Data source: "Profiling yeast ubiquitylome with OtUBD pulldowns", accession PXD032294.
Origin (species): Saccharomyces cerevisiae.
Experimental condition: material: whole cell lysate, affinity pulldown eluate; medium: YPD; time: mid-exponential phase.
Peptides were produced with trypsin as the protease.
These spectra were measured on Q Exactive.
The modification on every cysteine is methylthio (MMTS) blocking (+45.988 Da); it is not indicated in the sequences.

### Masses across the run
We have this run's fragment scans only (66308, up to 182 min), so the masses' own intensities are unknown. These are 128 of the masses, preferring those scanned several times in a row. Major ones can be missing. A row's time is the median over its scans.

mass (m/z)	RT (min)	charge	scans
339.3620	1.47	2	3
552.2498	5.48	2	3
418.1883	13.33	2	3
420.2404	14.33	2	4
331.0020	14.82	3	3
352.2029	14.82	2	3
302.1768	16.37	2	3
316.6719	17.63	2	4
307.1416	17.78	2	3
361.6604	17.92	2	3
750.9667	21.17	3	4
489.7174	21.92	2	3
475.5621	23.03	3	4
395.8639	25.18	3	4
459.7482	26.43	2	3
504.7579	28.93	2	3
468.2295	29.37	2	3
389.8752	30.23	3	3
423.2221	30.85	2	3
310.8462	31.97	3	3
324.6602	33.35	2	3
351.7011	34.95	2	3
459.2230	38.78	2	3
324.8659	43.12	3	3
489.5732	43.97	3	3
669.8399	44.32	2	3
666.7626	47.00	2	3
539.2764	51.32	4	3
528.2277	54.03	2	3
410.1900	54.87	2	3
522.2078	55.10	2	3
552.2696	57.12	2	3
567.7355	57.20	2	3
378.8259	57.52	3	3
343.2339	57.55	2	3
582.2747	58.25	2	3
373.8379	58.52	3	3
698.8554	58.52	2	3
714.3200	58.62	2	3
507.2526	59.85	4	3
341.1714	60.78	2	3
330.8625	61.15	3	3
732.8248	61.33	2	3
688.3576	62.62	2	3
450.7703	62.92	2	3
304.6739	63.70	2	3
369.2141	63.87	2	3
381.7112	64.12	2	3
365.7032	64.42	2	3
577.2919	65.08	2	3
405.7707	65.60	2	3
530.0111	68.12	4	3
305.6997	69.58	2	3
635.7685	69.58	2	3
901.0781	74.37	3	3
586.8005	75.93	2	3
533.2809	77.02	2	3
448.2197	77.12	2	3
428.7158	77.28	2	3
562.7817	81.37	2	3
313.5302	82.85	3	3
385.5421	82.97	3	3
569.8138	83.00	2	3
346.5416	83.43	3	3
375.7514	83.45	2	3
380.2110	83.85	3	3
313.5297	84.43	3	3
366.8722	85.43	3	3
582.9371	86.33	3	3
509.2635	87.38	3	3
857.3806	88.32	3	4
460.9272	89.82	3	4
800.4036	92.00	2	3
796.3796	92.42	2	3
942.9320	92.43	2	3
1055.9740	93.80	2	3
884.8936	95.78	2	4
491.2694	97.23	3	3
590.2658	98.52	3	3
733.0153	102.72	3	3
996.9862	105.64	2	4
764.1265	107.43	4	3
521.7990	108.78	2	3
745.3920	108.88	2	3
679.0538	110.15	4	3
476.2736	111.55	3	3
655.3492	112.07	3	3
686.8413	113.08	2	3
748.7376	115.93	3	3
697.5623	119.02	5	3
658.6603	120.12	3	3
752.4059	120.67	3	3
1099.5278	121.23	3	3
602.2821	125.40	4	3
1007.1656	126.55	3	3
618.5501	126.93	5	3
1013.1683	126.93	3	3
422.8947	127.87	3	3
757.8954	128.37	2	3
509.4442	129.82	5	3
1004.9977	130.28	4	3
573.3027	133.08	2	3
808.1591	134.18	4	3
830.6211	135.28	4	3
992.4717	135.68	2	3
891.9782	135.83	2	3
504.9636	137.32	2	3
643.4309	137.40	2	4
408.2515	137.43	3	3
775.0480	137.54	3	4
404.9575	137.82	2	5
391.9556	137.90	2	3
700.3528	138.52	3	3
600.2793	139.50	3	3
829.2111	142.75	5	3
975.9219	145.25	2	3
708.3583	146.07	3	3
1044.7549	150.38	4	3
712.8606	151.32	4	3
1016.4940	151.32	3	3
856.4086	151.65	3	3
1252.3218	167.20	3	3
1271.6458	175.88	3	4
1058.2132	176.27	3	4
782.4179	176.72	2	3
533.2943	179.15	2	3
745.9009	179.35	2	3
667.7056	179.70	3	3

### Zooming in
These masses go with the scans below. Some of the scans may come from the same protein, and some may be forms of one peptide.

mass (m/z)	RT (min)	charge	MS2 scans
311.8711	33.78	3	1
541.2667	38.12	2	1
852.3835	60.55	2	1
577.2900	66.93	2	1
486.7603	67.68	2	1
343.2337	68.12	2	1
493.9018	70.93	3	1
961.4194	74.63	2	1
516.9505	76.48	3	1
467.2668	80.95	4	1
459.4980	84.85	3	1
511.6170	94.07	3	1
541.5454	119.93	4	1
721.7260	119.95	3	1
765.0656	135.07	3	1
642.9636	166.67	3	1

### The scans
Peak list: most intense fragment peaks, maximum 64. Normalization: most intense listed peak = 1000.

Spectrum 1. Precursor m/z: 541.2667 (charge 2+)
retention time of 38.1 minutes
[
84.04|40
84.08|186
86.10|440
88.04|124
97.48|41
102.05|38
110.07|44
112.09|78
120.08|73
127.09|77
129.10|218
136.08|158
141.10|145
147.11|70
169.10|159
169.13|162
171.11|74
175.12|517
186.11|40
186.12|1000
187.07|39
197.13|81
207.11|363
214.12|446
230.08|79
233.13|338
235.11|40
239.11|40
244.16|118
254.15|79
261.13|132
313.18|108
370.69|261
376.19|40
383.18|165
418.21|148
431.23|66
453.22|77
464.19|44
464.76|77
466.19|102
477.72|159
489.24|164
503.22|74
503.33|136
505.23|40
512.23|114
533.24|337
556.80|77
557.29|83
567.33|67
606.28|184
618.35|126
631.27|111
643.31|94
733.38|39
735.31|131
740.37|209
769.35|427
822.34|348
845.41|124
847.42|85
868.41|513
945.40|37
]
Assigned peaks: y1+ +R at 175.12 | y3+ +SN at 376.19 | y4+ +E at 505.23 | y5+ +T at 606.28 | y6+ +Y at 769.35 | y7+ +V at 868.41 | b2+ +NV at 214.12 | b3+ +V at 313.18 | a2+ at 186.12 | imm E-H2O at 84.04 | imm E at 102.05 | imm R-NH3 at 112.09 | imm Y at 136.08
Call: NVVYTESNR
P(correct): 99%
From: pH-response regulator protein palF/RIM8 (RIM8, P53179)

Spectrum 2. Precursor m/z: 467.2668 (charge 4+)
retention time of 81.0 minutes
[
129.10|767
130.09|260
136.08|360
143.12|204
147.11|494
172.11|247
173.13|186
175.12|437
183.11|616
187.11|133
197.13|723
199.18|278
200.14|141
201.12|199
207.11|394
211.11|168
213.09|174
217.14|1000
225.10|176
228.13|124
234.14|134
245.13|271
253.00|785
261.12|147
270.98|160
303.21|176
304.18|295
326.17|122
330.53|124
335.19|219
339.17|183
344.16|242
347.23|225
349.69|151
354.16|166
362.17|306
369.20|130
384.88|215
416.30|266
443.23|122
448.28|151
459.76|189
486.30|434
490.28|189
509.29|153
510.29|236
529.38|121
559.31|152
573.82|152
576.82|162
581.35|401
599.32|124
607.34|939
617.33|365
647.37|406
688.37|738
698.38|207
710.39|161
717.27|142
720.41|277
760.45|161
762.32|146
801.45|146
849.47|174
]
Assigned peaks: y1+ +K at 147.11 | y3+ +TV at 347.23 | y4+ +Y at 510.29 | y5+ +P at 607.34 | y5++ at 304.18 | y7+ +EL at 849.47 | b2+ +KA at 200.14 | b8++ at 459.76 | b9++ +V at 509.29 | b10++ +E at 573.82 | y1-H2O+ at 129.10 | y1-NH3+ at 130.09 | b2-NH3+ at 183.11 | int. PYT-H2O at 344.16 | int. PYT at 362.17 | imm Y at 136.08
Call: KAPHKENLVELPYTVK
P(correct): 99%
From: tRNA N6-adenosine threonylcarbamoyltransferase (KAE1, P36132)

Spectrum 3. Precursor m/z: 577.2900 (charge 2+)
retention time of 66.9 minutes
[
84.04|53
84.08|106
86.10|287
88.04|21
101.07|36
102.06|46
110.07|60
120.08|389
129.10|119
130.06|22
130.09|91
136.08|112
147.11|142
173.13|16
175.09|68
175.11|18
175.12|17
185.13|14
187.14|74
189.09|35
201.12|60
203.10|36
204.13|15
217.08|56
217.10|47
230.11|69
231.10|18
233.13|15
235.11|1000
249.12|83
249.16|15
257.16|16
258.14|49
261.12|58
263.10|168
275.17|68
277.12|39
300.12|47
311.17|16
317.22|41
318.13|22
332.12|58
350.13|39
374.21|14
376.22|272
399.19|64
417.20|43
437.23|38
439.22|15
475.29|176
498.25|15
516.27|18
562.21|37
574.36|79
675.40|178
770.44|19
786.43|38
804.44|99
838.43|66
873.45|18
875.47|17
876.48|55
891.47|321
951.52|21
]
Assigned peaks: y1+ +K at 147.11 | y2+ +Q at 275.17 | y3+ +T at 376.22 | y4+ +V at 475.29 | y5+ +V at 574.36 | y6+ +T at 675.40 | y7+ +E at 804.44 | y8+ +S at 891.47 | b2+ +DF at 263.10 | b3+ +S at 350.13 | y1-H2O+ at 129.10 | y1-NH3+ at 130.09 | y2-H2O+ at 257.16 | y2-NH3+ at 258.14 | y7-H2O+ at 786.43 | y8-H2O+ at 873.45 | y8-H2O++ at 437.23 | b3-H2O+ at 332.12 | b5-H2O+ at 562.21 | a1+ at 88.04 | a2+ at 235.11 | int. TV-CO at 173.13 | int. SE-CO at 189.09 | int. TV at 201.12 | int. ET-CO at 203.10 | int. SE at 217.08 | int. TQ at 230.11 | int. ET at 231.10 | int. SET-H2O at 300.12 | int. SET at 318.13 | int. SETV at 417.20 | imm E-H2O at 84.04 | imm K-NH3 at 84.08 | imm Q at 101.07 | imm E at 102.06 | imm F at 120.08
Call: DFSETVVTQK
P(correct): 99%
From: tRNA N6-adenosine threonylcarbamoyltransferase (KAE1, P36132)

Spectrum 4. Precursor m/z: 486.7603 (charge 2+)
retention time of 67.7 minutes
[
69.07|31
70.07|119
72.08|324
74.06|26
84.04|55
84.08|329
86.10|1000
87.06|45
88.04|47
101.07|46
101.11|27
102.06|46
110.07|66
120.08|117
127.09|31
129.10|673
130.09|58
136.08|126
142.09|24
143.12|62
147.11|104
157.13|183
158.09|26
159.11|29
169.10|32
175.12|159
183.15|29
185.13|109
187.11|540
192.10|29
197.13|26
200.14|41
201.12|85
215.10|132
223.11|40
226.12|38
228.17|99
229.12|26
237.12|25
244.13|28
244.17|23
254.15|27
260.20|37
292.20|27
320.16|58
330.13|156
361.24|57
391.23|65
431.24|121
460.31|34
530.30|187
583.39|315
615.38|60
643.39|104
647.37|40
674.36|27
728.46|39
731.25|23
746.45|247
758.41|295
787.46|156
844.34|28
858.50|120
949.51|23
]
Assigned peaks: y1+ +R at 175.12 | y4+ +NAA at 431.24 | y5+ +V at 530.30 | y6+ +L at 643.39 | y7+ +D at 758.41 | b2+ +DV at 215.10 | b3+ +D at 330.13 | y1-NH3+ at 158.09 | a1+ at 88.04 | a2+ at 187.11 | int. DL-CO at 201.12 | int. DL at 229.12 | imm V at 72.08 | imm L/I at 86.10 | imm N at 87.06
Call: DVDLVNAAR
P(correct): 99%
From: Resistance to glucose repression protein 1 (REG1, Q00816)

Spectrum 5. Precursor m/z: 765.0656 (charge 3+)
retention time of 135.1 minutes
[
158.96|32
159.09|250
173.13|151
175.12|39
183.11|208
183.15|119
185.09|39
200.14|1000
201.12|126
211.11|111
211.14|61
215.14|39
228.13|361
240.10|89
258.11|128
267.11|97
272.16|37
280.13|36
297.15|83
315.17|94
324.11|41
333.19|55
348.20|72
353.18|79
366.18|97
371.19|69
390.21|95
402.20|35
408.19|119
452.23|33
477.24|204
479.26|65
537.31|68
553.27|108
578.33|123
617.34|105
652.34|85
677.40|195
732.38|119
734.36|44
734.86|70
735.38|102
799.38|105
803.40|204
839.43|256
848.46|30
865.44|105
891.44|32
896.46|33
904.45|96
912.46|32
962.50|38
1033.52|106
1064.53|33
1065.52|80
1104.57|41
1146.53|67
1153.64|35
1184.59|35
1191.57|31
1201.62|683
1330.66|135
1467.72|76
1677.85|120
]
Assigned peaks: y2+ +WK at 333.19 | y3+ +G at 390.21 | y5+ +NL at 617.34 | y6+ +D at 732.38 | y7+ +A at 803.40 | y7++ at 402.20 | y8+ +T at 904.45 | y10+ +SL at 1104.57 | y11+ +P at 1201.62 | y12+ +E at 1330.66 | y13+ +H at 1467.72 | y13++ at 734.36 | y15+ +PL at 1677.85 | y15++ at 839.43 | y19++ at 1033.52 | b2+ +NL at 228.13 | b3+ +S at 315.17 | y11-NH3+ at 1184.59 | b2-NH3+ at 211.11 | b3-H2O+ at 297.15 | b20-NH3++ at 1065.52 | a2+ at 200.14 | int. LS-CO at 173.13 | int. LS-H2O at 183.11 | int. IP-CO at 183.15 | int. PS at 185.09 | int. LS at 201.12 | int. IP at 211.14 | int. LT at 215.14 | int. HE at 267.11 | int. PLH at 348.20 | int. PLHE at 477.24 | imm W at 159.09 | y13++ isotope at 734.86
Call: NLSTSIPLHEPSLTADNLGWK
P(correct): 99%
From: Protein-lysine N-methyltransferase EFM2 (EFM2, P38347)

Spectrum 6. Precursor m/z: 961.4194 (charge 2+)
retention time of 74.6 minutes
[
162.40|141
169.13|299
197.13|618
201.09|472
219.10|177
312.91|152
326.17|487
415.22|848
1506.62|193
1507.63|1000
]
Assigned peaks: y12+ at 1507.63 | b2+ +AE at 201.09
Call: AEDVGVYYCQQLVEYP
P(correct): 35%

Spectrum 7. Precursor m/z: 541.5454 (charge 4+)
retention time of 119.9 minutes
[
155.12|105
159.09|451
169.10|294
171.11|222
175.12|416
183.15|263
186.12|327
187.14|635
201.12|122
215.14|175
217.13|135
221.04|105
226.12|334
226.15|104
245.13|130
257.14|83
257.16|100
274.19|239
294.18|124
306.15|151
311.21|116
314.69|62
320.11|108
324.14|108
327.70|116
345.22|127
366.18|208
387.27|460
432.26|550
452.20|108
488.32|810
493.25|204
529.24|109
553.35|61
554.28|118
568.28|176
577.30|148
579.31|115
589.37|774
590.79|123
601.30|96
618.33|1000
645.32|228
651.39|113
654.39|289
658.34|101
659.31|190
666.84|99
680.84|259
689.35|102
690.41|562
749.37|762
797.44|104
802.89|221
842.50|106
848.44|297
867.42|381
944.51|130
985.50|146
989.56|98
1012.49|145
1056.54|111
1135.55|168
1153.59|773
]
Assigned peaks: y1+ +R at 175.12 | y2+ +V at 274.19 | y3+ +L at 387.27 | y4+ +T at 488.32 | y5+ +T at 589.37 | y6+ +T at 690.41 | b3+ +IDH at 366.18 | b4+ +Y at 529.24 | b9+ at 1135.55 | b9++ at 568.28 | b12++ +PAG at 680.84 | y2-NH3+ at 257.16 | y8-H2O+ at 842.50 | a2+ at 201.12 | int. PAG at 226.12
Call: IDHYKPFYAPAGLTTTLVR
P(correct): 99%
From: pH-response regulator protein palF/RIM8 (RIM8, P53179)
Another precursor seems to contribute: KVACIGAWHPAHVMWSVAR/4 at m/z 542.02, with y3+ at 345.22 | y4+ at 432.26 | y5+ at 618.33 | b7+ at 689.35 | y6+ at 749.37 | y7+ at 848.44 | y8+ at 985.50 | b9+ at 1012.49 | y9+ at 1056.54 | y10+ at 1153.59

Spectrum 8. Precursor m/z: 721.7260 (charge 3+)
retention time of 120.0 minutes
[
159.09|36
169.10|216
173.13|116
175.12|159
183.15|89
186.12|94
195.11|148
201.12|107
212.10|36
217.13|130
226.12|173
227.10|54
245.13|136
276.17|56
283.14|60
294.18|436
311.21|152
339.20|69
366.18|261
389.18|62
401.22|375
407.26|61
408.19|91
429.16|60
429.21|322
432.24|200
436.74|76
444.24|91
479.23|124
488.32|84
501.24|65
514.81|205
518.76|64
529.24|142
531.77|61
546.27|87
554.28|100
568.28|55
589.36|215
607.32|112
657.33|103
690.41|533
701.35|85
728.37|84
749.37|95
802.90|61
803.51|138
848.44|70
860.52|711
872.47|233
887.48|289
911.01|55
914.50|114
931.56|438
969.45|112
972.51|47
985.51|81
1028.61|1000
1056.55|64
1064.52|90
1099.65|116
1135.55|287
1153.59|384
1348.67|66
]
Same neutral mass as scan 7, at another charge and at about the same time. Shared peaks include that scan's b3+, b4+, b9+, b9++, y1+, y4+, y5+ and y6+.
Assigned peaks: y1+ +R at 175.12 | y4+ +TLV at 488.32 | y5+ +T at 589.36 | y6+ +T at 690.41 | y8+ +GL at 860.52 | y9+ +A at 931.56 | y10+ +P at 1028.61 | y10++ at 514.81 | y11+ +A at 1099.65 | b3+ +IDH at 366.18 | b4+ +Y at 529.24 | b5+ +K at 657.33 | b8+ +PFY at 1064.52 | b9+ +A at 1135.55 | b9++ at 568.28 | b13-H2O++ at 728.37 | a2+ at 201.12 | a4+ at 501.24 | int. AP at 169.10 | int. PF-CO at 217.13 | int. PAG at 226.12 | int. PF at 245.13 | int. PAGL at 339.20 | int. PFY at 408.19 | int. PFYA at 479.23
Call: IDHYKPFYAPAGLTTTLVR
P(correct): 99%
From: pH-response regulator protein palF/RIM8 (RIM8, P53179)

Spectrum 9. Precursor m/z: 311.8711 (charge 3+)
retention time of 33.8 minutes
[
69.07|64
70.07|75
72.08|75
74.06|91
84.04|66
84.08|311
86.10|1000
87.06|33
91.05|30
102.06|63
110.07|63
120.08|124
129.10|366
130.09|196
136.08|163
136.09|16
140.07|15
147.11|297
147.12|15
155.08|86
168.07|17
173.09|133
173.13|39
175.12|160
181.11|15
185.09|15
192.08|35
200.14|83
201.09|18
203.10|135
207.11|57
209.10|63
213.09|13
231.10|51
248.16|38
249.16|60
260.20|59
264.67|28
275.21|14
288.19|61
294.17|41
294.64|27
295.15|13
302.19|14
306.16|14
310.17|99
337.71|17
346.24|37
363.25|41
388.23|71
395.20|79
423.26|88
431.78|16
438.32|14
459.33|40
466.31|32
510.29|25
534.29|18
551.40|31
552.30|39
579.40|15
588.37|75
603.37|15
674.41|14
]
Assigned peaks: y1+ +K at 147.11 | y1++ at 74.06 | y2+ +I at 260.20 | y6++ at 363.25 | y7++ +H at 431.78 | y7+++ at 288.19 | b2+ +AH at 209.10 | b6+ at 674.41 | b6++ at 337.71 | y1-H2O+ at 129.10 | y1-NH3+ at 130.09 | a2+ at 181.11 | int. VRPI at 466.31 | imm P at 70.07 | imm V at 72.08 | imm K-NH3 at 84.08 | imm L/I at 86.10 | imm H at 110.07
Call: AHVRPIIK
P(correct): 90%
From: Resistance to glucose repression protein 1 (REG1, Q00816)

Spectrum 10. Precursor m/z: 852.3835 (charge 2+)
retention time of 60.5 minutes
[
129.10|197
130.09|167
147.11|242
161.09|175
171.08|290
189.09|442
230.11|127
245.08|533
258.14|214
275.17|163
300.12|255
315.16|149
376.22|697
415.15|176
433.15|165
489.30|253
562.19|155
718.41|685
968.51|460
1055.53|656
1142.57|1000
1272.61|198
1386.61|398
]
Assigned peaks: y1+ +K at 147.11 | y2+ +Q at 275.17 | y3+ +T at 376.22 | y4+ +L at 489.30 | y6+ +TQ at 718.41 | y8+ +SY at 968.51 | y9+ +S at 1055.53 | y10+ +S at 1142.57 | b2+ +ST at 189.09 | b4+ +ED at 433.15 | b5+ +E at 562.19 | y1-H2O+ at 129.10 | y1-NH3+ at 130.09 | y2-NH3+ at 258.14 | b2-H2O+ at 171.08 | b3-H2O+ at 300.12 | b4-H2O+ at 415.15 | a2+ at 161.09 | int. TQ at 230.11 | int. ED at 245.08
Call: STEDESSSYTQLTQK
P(correct): 99%
From: pH-response regulator protein palF/RIM8 (RIM8, P53179)

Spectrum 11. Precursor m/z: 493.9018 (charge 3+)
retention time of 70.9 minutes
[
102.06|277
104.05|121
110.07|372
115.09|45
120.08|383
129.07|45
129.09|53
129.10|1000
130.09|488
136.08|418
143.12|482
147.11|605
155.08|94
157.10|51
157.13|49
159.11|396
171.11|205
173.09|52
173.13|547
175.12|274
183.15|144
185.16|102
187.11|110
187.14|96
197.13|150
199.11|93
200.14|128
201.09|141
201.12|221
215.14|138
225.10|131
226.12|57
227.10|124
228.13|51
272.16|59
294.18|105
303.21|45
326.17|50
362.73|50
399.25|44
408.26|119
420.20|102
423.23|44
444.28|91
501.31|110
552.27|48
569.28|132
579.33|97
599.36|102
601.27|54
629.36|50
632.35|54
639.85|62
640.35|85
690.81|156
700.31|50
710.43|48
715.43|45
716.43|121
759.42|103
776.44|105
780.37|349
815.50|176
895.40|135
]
Assigned peaks: y1+ +R at 175.12 | y3+ +TF at 423.23 | y4+ +E at 552.27 | y6+ +PM at 780.37 | y7+ +D at 895.40 | y13++ at 690.81 | b2+ +VG at 157.10 | b8+ at 700.31 | a2+ at 129.10 | imm E at 102.06 | imm M at 104.05 | imm F at 120.08
Call: VGGAGKDDPMETFR
P(correct): 99%
From: pH-response regulator protein palF/RIM8 (RIM8, P53179)

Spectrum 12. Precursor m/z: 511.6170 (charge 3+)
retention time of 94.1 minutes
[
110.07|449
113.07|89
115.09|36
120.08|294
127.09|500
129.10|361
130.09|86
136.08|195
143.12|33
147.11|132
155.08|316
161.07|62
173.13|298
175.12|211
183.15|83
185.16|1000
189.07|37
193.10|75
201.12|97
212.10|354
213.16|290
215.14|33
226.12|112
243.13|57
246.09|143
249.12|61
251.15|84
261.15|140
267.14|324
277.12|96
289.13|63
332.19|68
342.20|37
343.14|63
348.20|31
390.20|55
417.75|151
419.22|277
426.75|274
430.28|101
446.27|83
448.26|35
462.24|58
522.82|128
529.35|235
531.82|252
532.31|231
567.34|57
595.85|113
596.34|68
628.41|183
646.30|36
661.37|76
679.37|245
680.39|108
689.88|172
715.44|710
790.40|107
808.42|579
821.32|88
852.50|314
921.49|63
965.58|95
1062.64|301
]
Assigned peaks: y1+ +R at 175.12 | y4+ +IAA at 430.28 | y5+ +V at 529.35 | y6+ +V at 628.41 | y7+ +S at 715.44 | y8+ +H at 852.50 | y8++ at 426.75 | y9+ +L at 965.58 | y10+ +P at 1062.64 | y10++ at 531.82 | y11++ +A at 567.34 | y12++ +G at 595.85 | y13++ +M at 661.37 | y14++ +G at 689.88 | b2+ +GP at 155.08 | b3+ +G at 212.10 | b4+ +M at 343.14 | y8-H2O++ at 417.75 | y10-H2O++ at 522.82 | a2+ at 127.09 | int. GM-CO at 161.07 | int. VI-CO at 185.16 | int. GM at 189.07 | int. VI at 213.16 | int. GAP at 226.12 | int. GMG at 246.09 | int. LH at 251.15 | int. PLH at 348.20 | imm H at 110.07
Call: GPGMGAPLHSVVIAAR
P(correct): 99%
From: tRNA N6-adenosine threonylcarbamoyltransferase (KAE1, P36132)

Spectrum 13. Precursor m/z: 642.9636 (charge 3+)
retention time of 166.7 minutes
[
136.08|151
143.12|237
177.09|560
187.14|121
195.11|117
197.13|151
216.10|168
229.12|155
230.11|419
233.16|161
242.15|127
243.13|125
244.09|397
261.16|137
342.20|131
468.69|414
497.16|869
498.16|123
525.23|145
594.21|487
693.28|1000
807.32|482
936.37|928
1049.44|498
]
Assigned peaks: y2+ +SA at 177.09 | b4+ at 497.16 | b5+ +P at 594.21 | b6+ +V at 693.28 | b7+ +N at 807.32 | b8+ +E at 936.37 | b8++ at 468.69 | b9+ +L at 1049.44 | b9++ at 525.23 | int. PV at 197.13 | int. QS at 216.10 | int. VE at 229.12 | int. TQ at 230.11 | int. EL at 243.13 | int. NE at 244.09 | int. ELV at 342.20
Call: HDEDPVNELVELMTQSA
P(correct): 90%
From: Vesicular-fusion protein SEC18 (SEC18, P18759)

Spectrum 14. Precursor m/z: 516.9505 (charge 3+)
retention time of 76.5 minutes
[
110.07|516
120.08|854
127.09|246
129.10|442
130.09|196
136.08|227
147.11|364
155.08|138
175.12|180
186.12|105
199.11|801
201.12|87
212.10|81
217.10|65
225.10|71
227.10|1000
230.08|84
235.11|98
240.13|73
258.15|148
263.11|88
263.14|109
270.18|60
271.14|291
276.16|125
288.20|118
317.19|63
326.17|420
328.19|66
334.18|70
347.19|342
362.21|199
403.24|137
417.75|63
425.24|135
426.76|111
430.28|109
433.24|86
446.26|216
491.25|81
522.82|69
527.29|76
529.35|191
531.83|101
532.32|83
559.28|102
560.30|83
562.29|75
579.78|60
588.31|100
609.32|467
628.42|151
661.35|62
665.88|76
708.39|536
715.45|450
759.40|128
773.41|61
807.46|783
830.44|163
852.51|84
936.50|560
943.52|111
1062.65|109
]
Relative to scan 12, this peptide measures about 16.00 Da heavier. Shared peaks include scan 12's y4+, y5+, y6+, y7+, y8+, y8++, y10+ and y10++.
Assigned peaks: y1+ +R at 175.12 | y3+ +AA at 317.19 | y4+ +I at 430.28 | y5+ +V at 529.35 | y6+ +V at 628.42 | y7+ +S at 715.45 | y8+ +H at 852.51 | y8++ at 426.76 | y10+ +PL at 1062.65 | y10++ at 531.83 | b2+ +GP at 155.08 | b3+ +G at 212.10 | y8-H2O++ at 417.75 | y10-H2O++ at 522.82 | a2+ at 127.09 | imm H at 110.07
Call: GPGM(+15.99)GAPLHSVVIAAR
P(correct): 99%
From: tRNA N6-adenosine threonylcarbamoyltransferase (KAE1, P36132)

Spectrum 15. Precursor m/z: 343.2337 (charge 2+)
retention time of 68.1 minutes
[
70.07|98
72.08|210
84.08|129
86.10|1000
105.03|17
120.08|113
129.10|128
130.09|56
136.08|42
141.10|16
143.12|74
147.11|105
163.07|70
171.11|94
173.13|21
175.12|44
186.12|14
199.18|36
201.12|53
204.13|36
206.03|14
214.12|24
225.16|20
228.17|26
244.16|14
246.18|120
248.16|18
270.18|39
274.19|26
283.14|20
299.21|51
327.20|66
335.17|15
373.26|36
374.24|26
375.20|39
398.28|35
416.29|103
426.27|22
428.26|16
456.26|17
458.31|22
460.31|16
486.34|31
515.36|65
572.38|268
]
Assigned peaks: y1+ +K at 147.11 | y2+ +V at 246.18 | y4+ +GI at 416.29 | y5+ +V at 515.36 | y6+ +G at 572.38 | b2+ +LG at 171.11 | b3+ +V at 270.18 | b4+ +G at 327.20 | y1-H2O+ at 129.10 | y1-NH3+ at 130.09 | y2-H2O+ at 228.17 | y4-H2O+ at 398.28 | a2+ at 143.12 | a4+ at 299.21 | int. GVG at 214.12 | imm V at 72.08 | imm K-NH3 at 84.08 | imm L/I at 86.10
Call: LGVGIVK
P(correct): 99%
From: tRNA N6-adenosine threonylcarbamoyltransferase (KAE1, P36132)

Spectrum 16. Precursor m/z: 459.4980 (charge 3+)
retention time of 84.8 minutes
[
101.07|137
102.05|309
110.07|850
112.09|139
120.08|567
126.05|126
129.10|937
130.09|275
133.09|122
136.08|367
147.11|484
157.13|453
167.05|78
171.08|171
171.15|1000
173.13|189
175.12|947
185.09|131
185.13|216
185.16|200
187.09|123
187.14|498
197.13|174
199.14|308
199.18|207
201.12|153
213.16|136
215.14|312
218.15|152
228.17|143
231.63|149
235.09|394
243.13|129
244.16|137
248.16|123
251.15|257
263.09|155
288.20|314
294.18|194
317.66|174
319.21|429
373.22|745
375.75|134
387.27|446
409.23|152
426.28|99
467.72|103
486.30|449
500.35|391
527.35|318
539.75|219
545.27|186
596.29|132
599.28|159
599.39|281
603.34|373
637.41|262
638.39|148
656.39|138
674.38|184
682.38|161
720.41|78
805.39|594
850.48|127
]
Assigned peaks: nothing assigned
Call: not identified

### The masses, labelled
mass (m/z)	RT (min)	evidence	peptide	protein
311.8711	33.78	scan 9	AHVRPIIK	REG1
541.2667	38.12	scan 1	NVVYTESNR	RIM8
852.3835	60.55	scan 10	STEDESSSYTQLTQK	RIM8
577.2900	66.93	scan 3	DFSETVVTQK	KAE1
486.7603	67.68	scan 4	DVDLVNAAR	REG1
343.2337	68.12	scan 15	LGVGIVK	KAE1
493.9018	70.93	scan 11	VGGAGKDDPMETFR	RIM8
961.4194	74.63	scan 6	AEDVGVYYCQQLVEYP (only a guess)	-
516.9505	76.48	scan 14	GPGM(+15.99)GAPLHSVVIAAR	KAE1
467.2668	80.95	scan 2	KAPHKENLVELPYTVK	KAE1
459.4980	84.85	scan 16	unlabelled	-
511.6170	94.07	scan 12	GPGMGAPLHSVVIAAR	KAE1
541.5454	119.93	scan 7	IDHYKPFYAPAGLTTTLVR	RIM8
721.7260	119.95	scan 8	IDHYKPFYAPAGLTTTLVR	RIM8
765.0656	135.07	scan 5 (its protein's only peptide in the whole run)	NLSTSIPLHEPSLTADNLGWK	EFM2 (rests on one peptide)
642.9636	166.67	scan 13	HDEDPVNELVELMTQSA	SEC18

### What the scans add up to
- Scans 1, 7, 8, 10 and 11: 4 peptides of pH-response regulator protein palF/RIM8 (RIM8, P53179). These scans cover residues 226-240, 286-304, 308-321 and 379-387 of its 542 residues.
- Scans 2, 3, 12, 14 and 15: 4 peptides of tRNA N6-adenosine threonylcarbamoyltransferase (KAE1, P36132). These scans cover residues 28-34, 111-126, 218-233 and 365-374 of its 386 residues.
- Scans 4 and 9: 2 peptides of Resistance to glucose repression protein 1 (REG1, Q00816). These scans cover residues 185-193 and 592-599 of its 1014 residues.